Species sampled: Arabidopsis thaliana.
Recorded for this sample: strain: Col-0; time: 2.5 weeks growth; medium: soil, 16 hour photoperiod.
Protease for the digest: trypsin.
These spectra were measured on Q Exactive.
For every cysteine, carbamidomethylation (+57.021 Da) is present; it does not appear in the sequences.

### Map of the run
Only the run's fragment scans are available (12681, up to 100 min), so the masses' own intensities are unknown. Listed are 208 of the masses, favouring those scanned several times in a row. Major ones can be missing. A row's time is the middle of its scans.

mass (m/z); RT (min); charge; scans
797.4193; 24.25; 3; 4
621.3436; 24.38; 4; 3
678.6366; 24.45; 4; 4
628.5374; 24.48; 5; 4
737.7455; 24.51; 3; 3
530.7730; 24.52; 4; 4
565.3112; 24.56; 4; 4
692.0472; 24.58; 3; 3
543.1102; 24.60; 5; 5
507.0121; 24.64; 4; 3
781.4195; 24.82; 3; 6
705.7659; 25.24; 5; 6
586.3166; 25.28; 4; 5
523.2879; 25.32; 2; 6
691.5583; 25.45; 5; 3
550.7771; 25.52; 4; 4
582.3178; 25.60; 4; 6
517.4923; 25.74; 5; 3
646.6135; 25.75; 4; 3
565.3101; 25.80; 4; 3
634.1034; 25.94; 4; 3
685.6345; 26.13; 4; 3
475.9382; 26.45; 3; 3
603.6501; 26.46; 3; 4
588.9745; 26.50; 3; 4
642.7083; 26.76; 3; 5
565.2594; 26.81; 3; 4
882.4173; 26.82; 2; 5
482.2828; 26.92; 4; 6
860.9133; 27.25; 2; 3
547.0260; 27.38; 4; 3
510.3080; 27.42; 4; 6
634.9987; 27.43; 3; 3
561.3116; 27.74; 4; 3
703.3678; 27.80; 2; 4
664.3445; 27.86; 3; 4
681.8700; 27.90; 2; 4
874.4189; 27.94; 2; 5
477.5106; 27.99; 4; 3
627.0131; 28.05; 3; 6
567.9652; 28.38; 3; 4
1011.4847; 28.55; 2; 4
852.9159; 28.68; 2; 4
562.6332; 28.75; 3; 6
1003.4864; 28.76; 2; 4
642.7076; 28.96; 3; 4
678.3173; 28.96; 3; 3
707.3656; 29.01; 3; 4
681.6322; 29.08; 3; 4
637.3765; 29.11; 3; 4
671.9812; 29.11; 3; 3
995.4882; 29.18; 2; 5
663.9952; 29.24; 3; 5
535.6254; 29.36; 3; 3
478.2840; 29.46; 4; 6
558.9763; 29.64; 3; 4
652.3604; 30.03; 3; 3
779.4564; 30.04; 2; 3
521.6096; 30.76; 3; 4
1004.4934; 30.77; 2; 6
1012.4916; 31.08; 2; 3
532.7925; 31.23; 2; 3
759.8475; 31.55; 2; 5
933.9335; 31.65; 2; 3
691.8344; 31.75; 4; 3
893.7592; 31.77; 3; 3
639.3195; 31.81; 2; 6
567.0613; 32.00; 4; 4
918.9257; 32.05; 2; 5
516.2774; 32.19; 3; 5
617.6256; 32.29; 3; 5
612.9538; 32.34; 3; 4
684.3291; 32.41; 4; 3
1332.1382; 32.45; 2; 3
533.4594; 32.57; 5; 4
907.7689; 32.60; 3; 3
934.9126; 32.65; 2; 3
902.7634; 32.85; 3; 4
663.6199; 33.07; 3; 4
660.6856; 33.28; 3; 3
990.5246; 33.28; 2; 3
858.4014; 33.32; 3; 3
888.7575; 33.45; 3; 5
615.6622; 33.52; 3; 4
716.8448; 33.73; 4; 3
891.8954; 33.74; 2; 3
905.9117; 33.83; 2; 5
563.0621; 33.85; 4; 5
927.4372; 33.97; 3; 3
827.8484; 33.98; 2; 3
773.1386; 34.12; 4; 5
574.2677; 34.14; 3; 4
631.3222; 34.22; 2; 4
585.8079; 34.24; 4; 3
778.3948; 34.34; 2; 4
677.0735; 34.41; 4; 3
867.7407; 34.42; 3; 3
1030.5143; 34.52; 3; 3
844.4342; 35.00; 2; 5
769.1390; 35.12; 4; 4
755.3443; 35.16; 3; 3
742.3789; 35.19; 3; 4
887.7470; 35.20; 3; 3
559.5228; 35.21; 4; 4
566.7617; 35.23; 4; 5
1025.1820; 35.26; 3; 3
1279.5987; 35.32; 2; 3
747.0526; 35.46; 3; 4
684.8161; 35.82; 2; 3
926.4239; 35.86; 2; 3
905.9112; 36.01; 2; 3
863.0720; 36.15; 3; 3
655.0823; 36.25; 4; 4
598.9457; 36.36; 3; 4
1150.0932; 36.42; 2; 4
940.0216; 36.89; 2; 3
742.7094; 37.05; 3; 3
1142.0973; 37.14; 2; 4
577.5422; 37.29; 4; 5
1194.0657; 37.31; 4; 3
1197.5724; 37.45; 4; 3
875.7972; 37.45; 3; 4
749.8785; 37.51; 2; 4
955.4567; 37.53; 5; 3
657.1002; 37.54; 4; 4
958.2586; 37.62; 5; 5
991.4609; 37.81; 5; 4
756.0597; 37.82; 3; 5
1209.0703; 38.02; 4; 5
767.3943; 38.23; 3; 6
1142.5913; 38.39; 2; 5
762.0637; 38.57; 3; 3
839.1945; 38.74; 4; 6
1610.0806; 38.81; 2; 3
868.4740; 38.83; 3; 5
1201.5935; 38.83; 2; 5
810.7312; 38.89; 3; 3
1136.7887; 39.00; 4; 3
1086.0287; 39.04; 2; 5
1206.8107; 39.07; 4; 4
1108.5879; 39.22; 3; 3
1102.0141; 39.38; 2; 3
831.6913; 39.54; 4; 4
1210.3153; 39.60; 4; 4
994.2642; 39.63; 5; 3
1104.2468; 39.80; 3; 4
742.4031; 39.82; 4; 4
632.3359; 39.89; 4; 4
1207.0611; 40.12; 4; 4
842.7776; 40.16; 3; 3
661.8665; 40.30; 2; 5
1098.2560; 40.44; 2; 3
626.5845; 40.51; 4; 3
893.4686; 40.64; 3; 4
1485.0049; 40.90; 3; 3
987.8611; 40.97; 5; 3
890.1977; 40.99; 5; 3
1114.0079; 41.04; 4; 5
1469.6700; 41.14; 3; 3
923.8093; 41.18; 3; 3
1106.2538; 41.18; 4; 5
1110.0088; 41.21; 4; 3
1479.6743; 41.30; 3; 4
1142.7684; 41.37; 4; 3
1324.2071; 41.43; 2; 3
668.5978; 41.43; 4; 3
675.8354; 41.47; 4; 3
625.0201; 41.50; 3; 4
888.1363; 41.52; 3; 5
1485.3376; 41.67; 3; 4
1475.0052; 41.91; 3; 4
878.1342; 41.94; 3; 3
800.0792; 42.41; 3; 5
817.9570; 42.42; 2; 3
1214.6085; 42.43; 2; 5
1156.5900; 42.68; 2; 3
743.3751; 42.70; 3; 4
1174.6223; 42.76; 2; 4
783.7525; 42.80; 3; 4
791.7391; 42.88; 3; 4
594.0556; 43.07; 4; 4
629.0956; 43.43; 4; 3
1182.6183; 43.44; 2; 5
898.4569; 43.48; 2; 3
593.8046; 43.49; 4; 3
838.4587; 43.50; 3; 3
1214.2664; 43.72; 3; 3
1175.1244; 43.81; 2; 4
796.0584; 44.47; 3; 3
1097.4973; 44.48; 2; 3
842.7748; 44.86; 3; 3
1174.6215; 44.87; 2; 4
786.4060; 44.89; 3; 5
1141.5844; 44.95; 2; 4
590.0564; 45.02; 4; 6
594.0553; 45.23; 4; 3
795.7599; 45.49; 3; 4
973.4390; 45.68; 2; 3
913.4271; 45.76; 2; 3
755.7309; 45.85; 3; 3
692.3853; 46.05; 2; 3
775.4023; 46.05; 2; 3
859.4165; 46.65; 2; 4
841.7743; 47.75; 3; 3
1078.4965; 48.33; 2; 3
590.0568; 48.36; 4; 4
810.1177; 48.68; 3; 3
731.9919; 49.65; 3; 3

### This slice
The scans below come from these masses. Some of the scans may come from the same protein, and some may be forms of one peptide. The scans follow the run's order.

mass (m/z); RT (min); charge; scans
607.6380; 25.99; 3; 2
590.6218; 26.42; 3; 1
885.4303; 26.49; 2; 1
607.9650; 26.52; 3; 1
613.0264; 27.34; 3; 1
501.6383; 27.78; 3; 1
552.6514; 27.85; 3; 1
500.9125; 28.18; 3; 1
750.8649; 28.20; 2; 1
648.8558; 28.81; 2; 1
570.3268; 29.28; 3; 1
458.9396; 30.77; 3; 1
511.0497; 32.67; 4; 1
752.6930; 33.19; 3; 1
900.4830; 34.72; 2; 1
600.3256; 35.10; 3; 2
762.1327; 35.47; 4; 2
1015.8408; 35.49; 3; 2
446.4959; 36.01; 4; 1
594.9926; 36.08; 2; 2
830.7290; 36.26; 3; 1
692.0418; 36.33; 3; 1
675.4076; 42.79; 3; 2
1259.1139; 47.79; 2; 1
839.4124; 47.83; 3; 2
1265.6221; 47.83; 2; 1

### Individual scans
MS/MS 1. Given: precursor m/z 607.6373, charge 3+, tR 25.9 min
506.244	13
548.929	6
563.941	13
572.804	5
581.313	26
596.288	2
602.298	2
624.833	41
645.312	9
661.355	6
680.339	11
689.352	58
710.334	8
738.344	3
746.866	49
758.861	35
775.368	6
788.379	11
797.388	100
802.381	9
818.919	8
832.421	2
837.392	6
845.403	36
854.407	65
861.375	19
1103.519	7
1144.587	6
Peak annotations:
ion	m/z
y10²⁺	581.313
y11²⁺	624.833
y12²⁺	689.352
y13²⁺	746.866
y14²⁺	797.388
y15²⁺	854.407
y10-NH3	1144.587
y10-NH3²⁺	572.804
y13-NH3²⁺	738.344
y14-H2O²⁺	788.379
y15-H2O²⁺	845.403
Ranked matches:
1. INTDESPNTANRYGIR (0.90)
From: Thioredoxin M4, chloroplastic (At3g15360, Q9SEU6)

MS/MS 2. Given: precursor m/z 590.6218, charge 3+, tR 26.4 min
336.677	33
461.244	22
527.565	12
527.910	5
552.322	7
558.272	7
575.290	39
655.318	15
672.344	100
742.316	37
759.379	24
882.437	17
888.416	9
Peak annotations:
ion	m/z
y4	461.244
y5	575.290
y6	672.344
y6²⁺	336.677
y7	759.379
y8	888.416
b4	552.322
b7	882.437
b11²⁺	655.318
y5-NH3	558.272
Ranked matches:
1. FYKINTDESPNTANR (0.90)
From: Thioredoxin M4, chloroplastic (At3g15360, Q9SEU6)

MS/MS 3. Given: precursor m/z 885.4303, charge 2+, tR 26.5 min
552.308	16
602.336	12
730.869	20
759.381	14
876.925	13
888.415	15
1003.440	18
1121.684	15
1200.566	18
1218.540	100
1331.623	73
Same neutral mass as scan 2, at another charge and at about the same time. Shared peaks include scan 2's b4, y7 and y8.
Peak annotations:
ion	m/z
y7	759.381
y8	888.415
y9	1003.440
y11	1218.540
y12	1331.623
b4	552.308
parent-NH3²⁺	876.925
Ranked matches:
1. FYKINTDESPNTANR (0.90)
From: Thioredoxin M4, chloroplastic (At3g15360, Q9SEU6)

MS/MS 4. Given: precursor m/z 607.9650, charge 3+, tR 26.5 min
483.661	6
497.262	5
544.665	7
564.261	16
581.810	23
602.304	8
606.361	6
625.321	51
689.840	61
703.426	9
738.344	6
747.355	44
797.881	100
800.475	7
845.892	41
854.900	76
Peak annotations:
ion	m/z
y10²⁺	581.810
y11²⁺	625.321
y12²⁺	689.840
y13²⁺	747.355
y14²⁺	797.881
y15²⁺	854.900
y13-H2O²⁺	738.344
y15-H2O²⁺	845.892
Ranked matches:
1. INTDESPNTAN[+0.9840]RYGIR (0.45)
2. INTDESPN[+0.9840]TANRYGIR (0.40)
From: Thioredoxin M4, chloroplastic (At3g15360, Q9SEU6)

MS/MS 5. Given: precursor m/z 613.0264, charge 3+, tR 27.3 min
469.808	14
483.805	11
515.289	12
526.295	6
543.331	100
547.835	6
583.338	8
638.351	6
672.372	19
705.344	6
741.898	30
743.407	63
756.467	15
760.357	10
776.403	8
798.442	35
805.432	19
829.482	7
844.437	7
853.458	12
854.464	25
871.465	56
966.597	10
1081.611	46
Peak annotations:
ion	m/z
y5	543.331
y6	672.372
y7	743.407
y8	871.465
y10	1081.611
y14²⁺	741.898
y15²⁺	798.442
b7	756.467
b9	966.597
b9²⁺	483.805
b10²⁺	547.835
y5-NH3	526.295
y8-H2O	853.458
Ranked matches:
1. KLIGKTDPLQAEPGTIR (0.90)
From: Nucleoside diphosphate kinase II, chloroplastic (NDPK2, O64903)

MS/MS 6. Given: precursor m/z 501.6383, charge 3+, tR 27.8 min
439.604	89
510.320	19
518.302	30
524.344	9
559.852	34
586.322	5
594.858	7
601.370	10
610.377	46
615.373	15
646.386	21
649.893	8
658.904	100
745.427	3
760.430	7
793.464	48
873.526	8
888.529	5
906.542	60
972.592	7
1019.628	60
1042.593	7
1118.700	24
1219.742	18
Peak annotations:
ion	m/z
y5	518.302
y6	646.386
y7	793.464
y8	906.542
y9	1019.628
y9²⁺	510.320
y10	1118.700
y10²⁺	559.852
y11	1219.742
y11²⁺	610.377
y12²⁺	658.904
y12³⁺	439.604
y8-H2O	888.529
y11-H2O²⁺	601.370
y12-H2O²⁺	649.893
internal-PTVII	524.344
Ranked matches:
1. SVPTVIIFKGGEKK (0.99)
From: Thioredoxin M4, chloroplastic (At3g15360, Q9SEU6)

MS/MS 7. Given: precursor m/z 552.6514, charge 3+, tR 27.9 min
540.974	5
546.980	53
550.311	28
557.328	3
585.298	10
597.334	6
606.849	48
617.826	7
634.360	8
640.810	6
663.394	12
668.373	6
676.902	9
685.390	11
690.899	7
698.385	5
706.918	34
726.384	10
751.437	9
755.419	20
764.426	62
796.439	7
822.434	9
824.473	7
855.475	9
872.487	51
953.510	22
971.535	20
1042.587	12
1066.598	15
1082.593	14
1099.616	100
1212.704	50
Peak annotations:
ion	m/z
y7	872.487
y9	1042.587
y10	1099.616
y10²⁺	550.311
y11	1212.704
y11²⁺	606.849
y12²⁺	663.394
y13²⁺	706.918
y14²⁺	764.426
b5	557.328
b7	685.390
b12²⁺	634.360
b13²⁺	690.899
b14²⁺	755.419
y10-NH3	1082.593
parent-NH3³⁺	546.980
internal-PRETL	597.334
internal-PRETLE	726.384
Ranked matches:
1. KDSIIGAVPRETLEK (0.99)
From: Thioredoxin M4, chloroplastic (At3g15360, Q9SEU6)

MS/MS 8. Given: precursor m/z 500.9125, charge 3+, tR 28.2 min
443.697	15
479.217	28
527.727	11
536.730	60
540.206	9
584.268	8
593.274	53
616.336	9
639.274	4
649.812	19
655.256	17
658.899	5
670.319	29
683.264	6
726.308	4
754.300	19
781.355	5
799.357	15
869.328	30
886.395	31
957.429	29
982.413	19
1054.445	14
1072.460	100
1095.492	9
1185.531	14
Peak annotations:
ion	m/z
y6	670.319
y7	799.357
y8	886.395
y8²⁺	443.697
y9	957.429
y9²⁺	479.217
y10	1072.460
y10²⁺	536.730
y11	1185.531
y11²⁺	593.274
y12²⁺	649.812
y7-H2O	781.355
y10-H2O	1054.445
y10-H2O²⁺	527.727
y11-H2O²⁺	584.268
Ranked matches:
1. TTLIDASEHDVDGK (0.99)
From: PsbP-like protein 1, chloroplastic (PPL1, P82538)

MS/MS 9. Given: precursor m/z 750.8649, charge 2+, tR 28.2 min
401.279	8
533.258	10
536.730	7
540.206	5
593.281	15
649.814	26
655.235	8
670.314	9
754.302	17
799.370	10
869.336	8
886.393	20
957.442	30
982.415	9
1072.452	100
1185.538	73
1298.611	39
The same neutral mass as scan 8, at another charge and at about the same time. Recurring here: that scan's y7, y8, y9, y10, y10²⁺, y11, y11²⁺ and y12²⁺.
Peak annotations:
ion	m/z
y5	533.258
y6	670.314
y7	799.370
y8	886.393
y9	957.442
y10	1072.452
y10²⁺	536.730
y11	1185.538
y11²⁺	593.281
y12	1298.611
y12²⁺	649.814
Ranked matches:
1. TTLIDASEHDVDGK (0.99)
From: PsbP-like protein 1, chloroplastic (PPL1, P82538)

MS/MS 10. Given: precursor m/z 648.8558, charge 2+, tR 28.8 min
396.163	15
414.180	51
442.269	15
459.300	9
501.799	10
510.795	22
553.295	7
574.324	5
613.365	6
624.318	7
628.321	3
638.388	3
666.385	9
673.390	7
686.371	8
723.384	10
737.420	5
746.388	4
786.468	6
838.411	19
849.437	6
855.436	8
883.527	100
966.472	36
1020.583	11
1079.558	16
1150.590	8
Peak annotations:
ion	m/z
y4	459.300
y5	574.324
y6	673.390
y7	786.468
y8	883.527
y8²⁺	442.269
y9	1020.583
y9²⁺	510.795
b3	414.180
b5	624.318
b6	723.384
b7	838.411
b8	966.472
b9	1079.558
b10	1150.590
y9-H2O²⁺	501.799
b3-H2O	396.163
internal-PIVDQ	553.295
internal-PIVDQL	666.385
Ranked matches:
1. M[+31.9898]IHPIVDQLAK (0.75)
From: Thioredoxin M4, chloroplastic (At3g15360, Q9SEU6), if the peptide is right

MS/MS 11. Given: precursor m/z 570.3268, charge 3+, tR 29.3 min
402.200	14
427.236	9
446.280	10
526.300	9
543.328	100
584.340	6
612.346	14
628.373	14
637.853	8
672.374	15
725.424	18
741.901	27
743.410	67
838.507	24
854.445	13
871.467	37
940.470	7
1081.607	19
Compared with scan 5, this peptide measures about 128.10 Da lighter. Recurring here: that scan's y5, y6, y7, y8, y10 and y14²⁺. Moved by the same mass: that scan's b7 to 628.373 (b6 here), b9 to 838.507 (b8 here).
Peak annotations:
ion	m/z
y4	446.280
y5	543.328
y6	672.374
y7	743.410
y8	871.467
y10	1081.607
y14²⁺	741.901
b6	628.373
b7	725.424
b8	838.507
y5-NH3	526.300
y8-NH3	854.445
y8-H2O²⁺	427.236
internal-GKTD	402.200
Ranked matches:
1. LIGKTDPLQAEPGTIR (0.99)
From: Nucleoside diphosphate kinase II, chloroplastic (NDPK2, O64903)

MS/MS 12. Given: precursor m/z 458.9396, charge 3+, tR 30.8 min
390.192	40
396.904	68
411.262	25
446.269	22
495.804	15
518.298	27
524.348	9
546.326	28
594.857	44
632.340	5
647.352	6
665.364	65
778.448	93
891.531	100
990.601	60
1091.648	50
Relative to scan 6, this peptide measures about 128.10 Da lighter. Moved by the same mass, divided by the ion's charge: scan 6's y6 to 518.298 (y5 here), y7 to 665.364 (y6 here), y8 to 778.448 (y7 here), y9 to 891.531 (y8 here), y9²⁺ to 446.269 (y8²⁺ here).
Peak annotations:
ion	m/z
y5	518.298
y6	665.364
y7	778.448
y8	891.531
y8²⁺	446.269
y9	990.601
y9²⁺	495.804
y10	1091.648
y10²⁺	546.326
y11²⁺	594.857
y11³⁺	396.904
y6-H2O	647.352
internal-PTVI	411.262
internal-PTVII	524.348
Ranked matches:
1. SVPTVIIFKGGEK (0.99)
From: Thioredoxin M4, chloroplastic (At3g15360, Q9SEU6)

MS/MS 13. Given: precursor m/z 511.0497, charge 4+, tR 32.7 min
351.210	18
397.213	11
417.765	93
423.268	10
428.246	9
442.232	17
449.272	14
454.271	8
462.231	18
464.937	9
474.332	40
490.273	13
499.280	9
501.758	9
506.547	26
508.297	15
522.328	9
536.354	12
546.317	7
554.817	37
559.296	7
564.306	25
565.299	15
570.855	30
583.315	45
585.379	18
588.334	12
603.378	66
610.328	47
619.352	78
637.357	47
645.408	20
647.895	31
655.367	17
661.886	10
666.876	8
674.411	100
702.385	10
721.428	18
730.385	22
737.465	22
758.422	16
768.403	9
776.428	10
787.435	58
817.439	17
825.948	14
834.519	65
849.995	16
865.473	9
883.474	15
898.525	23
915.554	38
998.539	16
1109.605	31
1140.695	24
Peak annotations:
ion	m/z
y4	474.332
y5	603.378
y6	674.411
y8	915.554
y9²⁺	522.328
y10	1140.695
y10²⁺	570.855
y12²⁺	647.895
y13²⁺	721.428
y15²⁺	849.995
b9	998.539
y8-NH3	898.525
y8-H2O²⁺	449.272
b4-NH3	454.271
b5-NH3	583.315
b6-NH3	730.385
b8-H2O	883.474
b8-H2O²⁺	442.232
b10-NH3	1109.605
b10-H2O²⁺	554.817
b15-H2O²⁺	825.948
parent-H2O⁴⁺	506.547
Ranked matches:
1. QTIKEFGPPKQIAETLIK (0.99)
From: PsbP-like protein 1, chloroplastic (PPL1, P82538)

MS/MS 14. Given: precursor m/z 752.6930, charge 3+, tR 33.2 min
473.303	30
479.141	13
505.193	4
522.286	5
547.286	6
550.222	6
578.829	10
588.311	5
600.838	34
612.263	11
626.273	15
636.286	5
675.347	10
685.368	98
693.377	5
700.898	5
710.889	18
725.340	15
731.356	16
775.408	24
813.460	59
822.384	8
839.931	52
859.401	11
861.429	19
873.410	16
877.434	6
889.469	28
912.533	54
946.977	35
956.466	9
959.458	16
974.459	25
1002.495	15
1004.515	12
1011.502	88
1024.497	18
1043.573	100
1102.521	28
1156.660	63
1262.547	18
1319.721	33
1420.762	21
Peak annotations:
ion	m/z
y5	588.311
y6	685.368
y7	813.460
y8	912.533
y9	1043.573
y9²⁺	522.286
y10	1156.660
y10²⁺	578.829
y11	1319.721
y12	1420.762
y12²⁺	710.889
y13²⁺	775.408
y14²⁺	839.931
y15²⁺	889.469
y16²⁺	946.977
y17²⁺	1011.502
b4	479.141
y17-H2O²⁺	1002.495
parent-CH4SO³⁺	731.356
Ranked matches:
1. SM[+15.9949]EDVEETYIMVKPDGIQR (0.99)
From: Nucleoside diphosphate kinase II, chloroplastic (NDPK2, O64903)

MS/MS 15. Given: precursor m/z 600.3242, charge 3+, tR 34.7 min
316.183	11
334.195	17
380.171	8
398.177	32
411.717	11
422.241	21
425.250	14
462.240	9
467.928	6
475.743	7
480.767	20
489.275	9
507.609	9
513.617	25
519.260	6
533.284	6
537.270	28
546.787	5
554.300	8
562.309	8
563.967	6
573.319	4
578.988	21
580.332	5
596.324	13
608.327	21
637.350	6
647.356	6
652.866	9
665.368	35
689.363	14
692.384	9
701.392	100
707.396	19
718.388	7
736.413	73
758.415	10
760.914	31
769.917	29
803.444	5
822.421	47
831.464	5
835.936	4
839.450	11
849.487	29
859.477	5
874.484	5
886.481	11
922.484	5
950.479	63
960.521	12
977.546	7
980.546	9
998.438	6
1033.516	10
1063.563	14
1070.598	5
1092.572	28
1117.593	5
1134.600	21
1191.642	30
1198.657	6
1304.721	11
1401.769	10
Peak annotations:
ion	m/z
y4	422.241
y5	537.270
y6	665.368
y8	849.487
y8²⁺	425.250
y9	977.546
y9²⁺	489.275
y10	1092.572
y10²⁺	546.787
y11	1191.642
y11²⁺	596.324
y12	1304.721
y12²⁺	652.866
y13	1401.769
y13²⁺	701.392
y13³⁺	467.928
y14²⁺	769.917
y14³⁺	513.617
b5	608.327
b6	707.396
b7	822.421
b7²⁺	411.717
b8	950.479
b8²⁺	475.743
b9	1063.563
b10	1134.600
b12²⁺	689.363
y5-H2O	519.260
y6-H2O	647.356
y7-H2O	718.388
y9-NH3	960.521
y9-NH3²⁺	480.767
y13-H2O²⁺	692.384
y14-H2O²⁺	760.914
b3-H2O	380.171
b8-CH4SO	886.481
b10-CH4SO	1070.598
a5	580.332
a8	922.484
parent-CH4SO³⁺	578.988
Ranked matches:
1. M[+15.9949]IHPIVDQLAKDFAGK (0.99)
From: Thioredoxin M4, chloroplastic (At3g15360, Q9SEU6)

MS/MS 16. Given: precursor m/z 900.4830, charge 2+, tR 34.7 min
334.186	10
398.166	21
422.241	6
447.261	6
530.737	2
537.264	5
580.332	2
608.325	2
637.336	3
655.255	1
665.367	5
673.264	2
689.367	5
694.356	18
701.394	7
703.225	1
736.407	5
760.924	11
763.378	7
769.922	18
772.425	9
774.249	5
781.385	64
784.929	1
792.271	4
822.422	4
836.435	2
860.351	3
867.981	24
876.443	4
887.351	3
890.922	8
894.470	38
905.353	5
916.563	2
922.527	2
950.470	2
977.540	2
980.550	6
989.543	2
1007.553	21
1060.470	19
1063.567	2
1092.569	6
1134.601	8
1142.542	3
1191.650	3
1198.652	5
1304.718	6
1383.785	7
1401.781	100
Peak annotations:
ion	m/z
y4	422.241
y5	537.264
y6	665.367
y7	736.407
y9	977.540
y10	1092.569
y11	1191.650
y12	1304.718
y13	1401.781
y13²⁺	701.394
y14²⁺	769.922
b5	608.325
b7	822.422
b8	950.470
b9	1063.567
b10	1134.601
b12²⁺	689.367
y13-H2O	1383.785
y14-H2O²⁺	760.924
b3-CH4SO	334.186
a5	580.332
parent-CH4SO²⁺	867.981
Ranked matches:
1. M[+15.9949]IHPIVDQLAKDFAGK at M+1 (0.99)
From: Thioredoxin M4, chloroplastic (At3g15360, Q9SEU6)

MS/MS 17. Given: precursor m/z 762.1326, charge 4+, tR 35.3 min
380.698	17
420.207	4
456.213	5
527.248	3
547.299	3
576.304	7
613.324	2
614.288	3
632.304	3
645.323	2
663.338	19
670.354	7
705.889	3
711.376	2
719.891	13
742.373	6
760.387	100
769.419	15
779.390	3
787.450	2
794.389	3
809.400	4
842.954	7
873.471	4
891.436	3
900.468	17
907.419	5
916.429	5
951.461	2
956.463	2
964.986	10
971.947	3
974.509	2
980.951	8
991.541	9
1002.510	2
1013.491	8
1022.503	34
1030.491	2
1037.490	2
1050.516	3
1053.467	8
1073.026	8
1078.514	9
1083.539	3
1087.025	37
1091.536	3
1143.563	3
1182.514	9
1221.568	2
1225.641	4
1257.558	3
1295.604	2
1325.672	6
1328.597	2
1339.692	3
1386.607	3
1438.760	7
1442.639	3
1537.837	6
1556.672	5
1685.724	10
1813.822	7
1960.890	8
Peak annotations:
ion	m/z
y4	420.207
y6	576.304
y7	663.338
y8	760.387
y8²⁺	380.698
y9	873.471
y10	1002.510
b7	787.450
b9	991.541
b11	1225.641
b11²⁺	613.324
b12	1339.692
b12²⁺	670.354
b13	1438.760
b13²⁺	719.891
b14	1537.837
b14²⁺	769.419
b15²⁺	842.954
b16²⁺	900.468
b17²⁺	964.986
b18²⁺	1022.503
b19²⁺	1087.025
b20²⁺	1143.563
y7-H2O	645.323
y8-H2O	742.373
b9-NH3	974.509
b13-NH3²⁺	711.376
b17-NH3²⁺	956.463
b18-H2O²⁺	1013.491
b19-NH3²⁺	1078.514
internal-PSGVD	456.213
internal-PSGVDA	527.248
internal-PHNVV	547.299
Ranked matches:
1. IVFKNNAGFPHNVVFDEDEIPSGVDASK (0.99)
From: Plastocyanin minor isoform, chloroplastic (PETE, P11490)

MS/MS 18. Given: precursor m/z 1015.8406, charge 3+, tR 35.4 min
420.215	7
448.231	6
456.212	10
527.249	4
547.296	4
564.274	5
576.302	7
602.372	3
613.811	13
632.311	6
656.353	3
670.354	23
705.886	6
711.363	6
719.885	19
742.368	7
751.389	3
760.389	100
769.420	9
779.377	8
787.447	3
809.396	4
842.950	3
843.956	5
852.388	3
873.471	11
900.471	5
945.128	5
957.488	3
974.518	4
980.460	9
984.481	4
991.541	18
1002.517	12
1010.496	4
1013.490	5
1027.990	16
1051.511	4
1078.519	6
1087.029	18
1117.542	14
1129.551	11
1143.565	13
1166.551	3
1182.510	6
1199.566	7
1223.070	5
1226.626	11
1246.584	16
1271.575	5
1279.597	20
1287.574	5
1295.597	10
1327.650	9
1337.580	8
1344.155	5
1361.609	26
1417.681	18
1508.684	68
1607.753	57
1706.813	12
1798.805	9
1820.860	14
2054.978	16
The same neutral mass as scan 17, in a different charge state and at about the same time. The peaks in common include scan 17's b16²⁺, b19²⁺, b20²⁺, y4, y6, y8, y9 and y10.
Peak annotations:
ion	m/z
y4	420.215
y6	576.302
y8	760.389
y9	873.471
y10	1002.517
y11	1117.542
y12	1246.584
y13	1361.609
y14	1508.684
y15	1607.753
y16	1706.813
y17	1820.860
y19	2054.978
y19²⁺	1027.990
y24²⁺	1279.597
y26³⁺	945.128
b5	602.372
b7	787.447
b9	991.541
b12²⁺	670.354
b13²⁺	719.885
b14²⁺	769.420
b15²⁺	842.950
b16²⁺	900.471
b19²⁺	1087.029
b20²⁺	1143.565
y8-H2O	742.368
b9-NH3	974.518
b13-NH3²⁺	711.363
b18-H2O²⁺	1013.490
b19-NH3²⁺	1078.519
internal-PHNV	448.231
internal-PSGVD	456.212
internal-PSGVDA	527.249
Ranked matches:
1. IVFKNNAGFPHNVVFDEDEIPSGVDASK (0.99)
From: Plastocyanin minor isoform, chloroplastic (PETE, P11490)

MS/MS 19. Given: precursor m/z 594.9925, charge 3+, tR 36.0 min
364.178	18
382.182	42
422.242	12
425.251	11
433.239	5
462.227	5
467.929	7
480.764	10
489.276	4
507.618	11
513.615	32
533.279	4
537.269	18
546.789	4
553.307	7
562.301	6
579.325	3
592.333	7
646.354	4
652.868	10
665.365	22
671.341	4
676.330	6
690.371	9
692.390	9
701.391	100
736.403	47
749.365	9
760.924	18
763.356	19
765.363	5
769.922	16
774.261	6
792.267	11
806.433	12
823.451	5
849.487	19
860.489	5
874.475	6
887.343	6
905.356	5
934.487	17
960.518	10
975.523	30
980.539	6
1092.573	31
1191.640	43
Relative to scan 15, the neutral mass is about 16.00 Da lighter. The peaks in common include scan 15's y10, y10²⁺, y11, y12²⁺, y13²⁺, y13³⁺, y14²⁺ and y14³⁺. Shifted by that mass: scan 15's b5 to 592.333, b7 to 806.433, b8 to 934.487.
Peak annotations:
ion	m/z
y4	422.242
y5	537.269
y6	665.365
y7	736.403
y8	849.487
y8²⁺	425.251
y9²⁺	489.276
y10	1092.573
y10²⁺	546.789
y11	1191.640
y12²⁺	652.868
y13²⁺	701.391
y13³⁺	467.929
y14²⁺	769.922
y14³⁺	513.615
b5	592.333
b7	806.433
b8	934.487
y9-NH3	960.518
y9-NH3²⁺	480.764
y13-H2O²⁺	692.390
y14-H2O²⁺	760.924
b3-H2O	364.178
Ranked matches:
1. MIHPIVDQLAKDFAGK (0.99)
From: Thioredoxin M4, chloroplastic (At3g15360, Q9SEU6)

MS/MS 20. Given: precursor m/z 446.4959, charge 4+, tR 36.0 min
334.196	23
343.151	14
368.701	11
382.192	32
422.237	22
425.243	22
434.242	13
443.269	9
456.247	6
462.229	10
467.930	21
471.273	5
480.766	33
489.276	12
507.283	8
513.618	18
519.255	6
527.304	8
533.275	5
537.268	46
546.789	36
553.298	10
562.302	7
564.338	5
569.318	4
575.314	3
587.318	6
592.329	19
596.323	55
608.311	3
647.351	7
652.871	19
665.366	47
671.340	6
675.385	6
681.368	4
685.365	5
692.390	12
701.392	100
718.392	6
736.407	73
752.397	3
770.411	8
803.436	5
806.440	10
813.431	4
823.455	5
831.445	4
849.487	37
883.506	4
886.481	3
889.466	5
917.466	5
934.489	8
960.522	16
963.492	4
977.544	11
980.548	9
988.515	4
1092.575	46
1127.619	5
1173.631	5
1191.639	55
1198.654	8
Same neutral mass as scan 19, in a different charge state and at about the same time. The peaks in common include scan 19's y9²⁺, y10, y10²⁺, y11, y12²⁺, y13²⁺, y13³⁺ and y14³⁺.
Peak annotations:
ion	m/z
y4	422.237
y5	537.268
y6	665.366
y7	736.407
y7²⁺	368.701
y8	849.487
y8²⁺	425.243
y9	977.544
y9²⁺	489.276
y10	1092.575
y10²⁺	546.789
y11	1191.639
y11²⁺	596.323
y12²⁺	652.871
y13²⁺	701.392
y13³⁺	467.930
y14³⁺	513.618
b3	382.192
b5	592.329
b8	934.489
b12²⁺	681.368
y5-H2O	519.255
y6-H2O	647.351
y7-H2O	718.392
y9-NH3	960.522
y9-NH3²⁺	480.766
y11-H2O	1173.631
y11-H2O²⁺	587.318
y13-H2O²⁺	692.390
a5	564.338
internal-IVDQ	456.247
internal-PIVDQ	553.298
Ranked matches:
1. MIHPIVDQLAKDFAGK (0.99)
From: Thioredoxin M4, chloroplastic (At3g15360, Q9SEU6)

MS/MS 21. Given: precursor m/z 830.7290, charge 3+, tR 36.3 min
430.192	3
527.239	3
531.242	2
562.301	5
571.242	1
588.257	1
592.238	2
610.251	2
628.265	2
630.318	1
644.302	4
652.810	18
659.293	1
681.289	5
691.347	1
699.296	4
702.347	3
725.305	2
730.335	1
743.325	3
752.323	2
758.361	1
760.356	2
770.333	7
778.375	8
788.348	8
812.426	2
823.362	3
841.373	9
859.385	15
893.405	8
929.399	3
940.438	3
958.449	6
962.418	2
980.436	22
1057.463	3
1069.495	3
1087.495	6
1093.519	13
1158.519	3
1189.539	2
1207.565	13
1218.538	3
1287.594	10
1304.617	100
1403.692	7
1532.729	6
Peak annotations:
ion	m/z
y4	562.301
y5	691.347
y6	778.375
y7	893.405
y8	980.436
y9	1093.519
y10	1207.565
y11	1304.617
y11²⁺	652.810
y12	1403.692
y12²⁺	702.347
y13	1532.729
b8	788.348
b9	859.385
b10	958.449
b11	1087.495
y8-H2O	962.418
y11-NH3	1287.594
y11-NH3²⁺	644.302
y13-NH3²⁺	758.361
b6-H2O	628.265
b7-H2O	699.296
b8-H2O	770.333
b9-H2O	841.373
b10-H2O	940.438
a8	760.356
internal-NLSD	430.192
Ranked matches:
1. EAQDTTAAAVEVPNLSDSEWQTK (0.99)
From: Thioredoxin M4, chloroplastic (At3g15360, Q9SEU6)

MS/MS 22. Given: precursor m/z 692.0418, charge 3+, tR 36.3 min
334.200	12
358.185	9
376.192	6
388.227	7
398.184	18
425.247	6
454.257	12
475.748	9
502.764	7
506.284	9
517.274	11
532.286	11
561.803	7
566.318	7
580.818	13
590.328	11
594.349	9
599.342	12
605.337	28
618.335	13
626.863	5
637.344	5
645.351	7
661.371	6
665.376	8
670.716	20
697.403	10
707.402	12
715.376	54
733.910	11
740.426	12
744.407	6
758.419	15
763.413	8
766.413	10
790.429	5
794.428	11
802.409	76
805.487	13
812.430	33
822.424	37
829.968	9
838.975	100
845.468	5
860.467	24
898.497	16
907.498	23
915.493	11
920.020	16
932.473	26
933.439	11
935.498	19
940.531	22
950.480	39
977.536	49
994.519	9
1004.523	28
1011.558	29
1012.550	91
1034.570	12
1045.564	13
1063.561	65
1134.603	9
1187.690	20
Relative to scan 15, the neutral mass is about 275.15 Da heavier. Shared peaks include scan 15's b6, b7, b8, b8²⁺, b9 and b10. Moved by the same mass, divided by the ion's charge: that scan's y4 to 697.403 (y6 here), y5 to 812.430 (y7 here), y6 to 940.531 (y8 here), y9²⁺ to 626.863 (y11²⁺ here), y11²⁺ to 733.910 (y13²⁺ here).
Peak annotations:
ion	m/z
y6	697.403
y7	812.430
y8	940.531
y9	1011.558
y9²⁺	506.284
y11²⁺	626.863
y13²⁺	733.910
y15²⁺	838.975
y16²⁺	907.498
y16³⁺	605.337
b3	398.184
b6	707.402
b7	822.424
b8	950.480
b8²⁺	475.748
b9	1063.561
b9²⁺	532.286
b10	1134.603
y7-H2O	794.428
y9-NH3	994.519
y11-NH3²⁺	618.335
y15-H2O²⁺	829.968
y16-H2O²⁺	898.497
b7-CH4SO	758.419
b8-H2O	932.473
b8-NH3	933.439
b9-H2O	1045.564
parent-CH4SO³⁺	670.716
Ranked matches:
1. M[+15.9949]IHPIVDQLAKDFAGKFK (0.90)
From: Thioredoxin M4, chloroplastic (At3g15360, Q9SEU6)

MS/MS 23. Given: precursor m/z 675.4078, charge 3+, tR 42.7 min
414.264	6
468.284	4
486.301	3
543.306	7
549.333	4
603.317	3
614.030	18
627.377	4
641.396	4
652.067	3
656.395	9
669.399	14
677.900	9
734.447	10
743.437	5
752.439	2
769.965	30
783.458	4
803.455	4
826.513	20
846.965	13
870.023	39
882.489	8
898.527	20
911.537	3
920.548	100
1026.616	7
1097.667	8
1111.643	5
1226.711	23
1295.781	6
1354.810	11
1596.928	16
Peak annotations:
ion	m/z
y4	414.264
y5	543.306
y6	656.395
y8	898.527
y9	1026.616
y10	1097.667
y10²⁺	549.333
y11	1226.711
y12	1354.810
y12²⁺	677.900
y13²⁺	734.447
y14²⁺	769.965
y15²⁺	826.513
y16²⁺	870.023
y17²⁺	920.548
y17³⁺	614.030
b5	486.301
y17-H2O²⁺	911.537
b5-H2O	468.284
parent-H2O³⁺	669.399
Ranked matches:
1. ALTSLALKEAKELIEGLPK (0.99)
From: Large ribosomal subunit protein bL12cz (RPL12A, P36210) (or a close relative)

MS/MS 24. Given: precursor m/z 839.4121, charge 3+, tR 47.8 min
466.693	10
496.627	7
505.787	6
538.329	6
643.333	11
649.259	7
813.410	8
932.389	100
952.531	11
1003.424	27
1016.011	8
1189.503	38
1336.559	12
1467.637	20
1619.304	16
Peak annotations:
ion	m/z
y5	649.259
y7	932.389
y7²⁺	466.693
y8	1003.424
y9	1189.503
y10	1336.559
b6	643.333
b9	952.531
Ranked matches:
1. VLESDVPVLVEFWAPWCGPCR (0.90)
From: Thioredoxin M4, chloroplastic (At3g15360, Q9SEU6)

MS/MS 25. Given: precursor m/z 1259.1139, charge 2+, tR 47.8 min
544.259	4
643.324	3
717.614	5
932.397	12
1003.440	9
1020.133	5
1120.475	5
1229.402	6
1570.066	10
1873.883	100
Peak annotations:
ion	m/z
y7	932.397
y8	1003.440
y15	1873.883
b5	544.259
b6	643.324
Ranked matches:
1. VLESDVPVLVEFWAPWCGPCR at M+1 (0.60)
From: Thioredoxin M4, chloroplastic (At3g15360, Q9SEU6), if the peptide is right

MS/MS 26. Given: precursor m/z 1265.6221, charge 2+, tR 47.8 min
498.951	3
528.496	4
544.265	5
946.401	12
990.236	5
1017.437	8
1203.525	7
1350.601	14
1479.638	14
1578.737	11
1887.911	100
Peak annotations:
ion	m/z
y7	946.401
y8	1017.437
y9	1203.525
y10	1350.601
y11	1479.638
y15	1887.911
b5	544.265
Ranked matches:
1. VLESDVPVLVEFWAPWCGPCR[+14.0157] (0.35)
From: Thioredoxin M4, chloroplastic (At3g15360, Q9SEU6), if the peptide is right

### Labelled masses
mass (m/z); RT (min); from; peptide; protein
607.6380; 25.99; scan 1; INTDESPNTANRYGIR; At3g15360
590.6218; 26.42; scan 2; FYKINTDESPNTANR; At3g15360
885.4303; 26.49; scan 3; FYKINTDESPNTANR; At3g15360
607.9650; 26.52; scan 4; INTDESPNTAN[+0.9840]RYGIR (site uncertain); At3g15360
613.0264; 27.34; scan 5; KLIGKTDPLQAEPGTIR; NDPK2
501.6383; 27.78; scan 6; SVPTVIIFKGGEKK; At3g15360
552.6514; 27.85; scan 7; KDSIIGAVPRETLEK; At3g15360
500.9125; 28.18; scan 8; TTLIDASEHDVDGK; PPL1
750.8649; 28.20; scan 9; TTLIDASEHDVDGK; PPL1
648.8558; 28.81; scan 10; M[+31.9898]IHPIVDQLAK (uncertain); At3g15360, if the peptide is right
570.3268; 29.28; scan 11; LIGKTDPLQAEPGTIR; NDPK2
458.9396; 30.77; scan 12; SVPTVIIFKGGEK; At3g15360
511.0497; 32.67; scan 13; QTIKEFGPPKQIAETLIK; PPL1
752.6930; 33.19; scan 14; SM[+15.9949]EDVEETYIMVKPDGIQR; NDPK2
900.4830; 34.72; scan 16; M[+15.9949]IHPIVDQLAKDFAGK at M+1; At3g15360
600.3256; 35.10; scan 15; M[+15.9949]IHPIVDQLAKDFAGK; At3g15360
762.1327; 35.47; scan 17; IVFKNNAGFPHNVVFDEDEIPSGVDASK; PETE
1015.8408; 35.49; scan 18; IVFKNNAGFPHNVVFDEDEIPSGVDASK; PETE
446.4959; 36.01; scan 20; MIHPIVDQLAKDFAGK; At3g15360
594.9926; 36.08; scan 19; MIHPIVDQLAKDFAGK; At3g15360
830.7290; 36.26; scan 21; EAQDTTAAAVEVPNLSDSEWQTK; At3g15360
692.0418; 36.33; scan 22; M[+15.9949]IHPIVDQLAKDFAGKFK; At3g15360
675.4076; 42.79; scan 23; ALTSLALKEAKELIEGLPK; RPL12A (or a close relative)
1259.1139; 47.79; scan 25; VLESDVPVLVEFWAPWCGPCR at M+1 (uncertain); At3g15360, if the peptide is right
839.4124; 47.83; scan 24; VLESDVPVLVEFWAPWCGPCR; At3g15360
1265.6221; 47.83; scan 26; VLESDVPVLVEFWAPWCGPCR[+14.0157] (only a guess); At3g15360, if the peptide is right

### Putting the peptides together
- Scans 1, 2, 3, 4, 6, 7, 12, 15, 16, 19, 20, 21, 22 and 24: 9 peptides of Thioredoxin M4, chloroplastic (At3g15360, Q9SEU6). These scans cover residues 77-185 of its 193 residues. Scans 10, 25 and 26 may belong here too.
- Scans 5, 11 and 14: 3 peptides of Nucleoside diphosphate kinase II, chloroplastic (NDPK2, O64903). These scans cover residues 79-97 and 168-184 of its 231 residues.
- Scans 8, 9 and 13: 2 peptides of PsbP-like protein 1, chloroplastic (PPL1, P82538). These scans cover residues 131-148 and 158-171 of its 230 residues.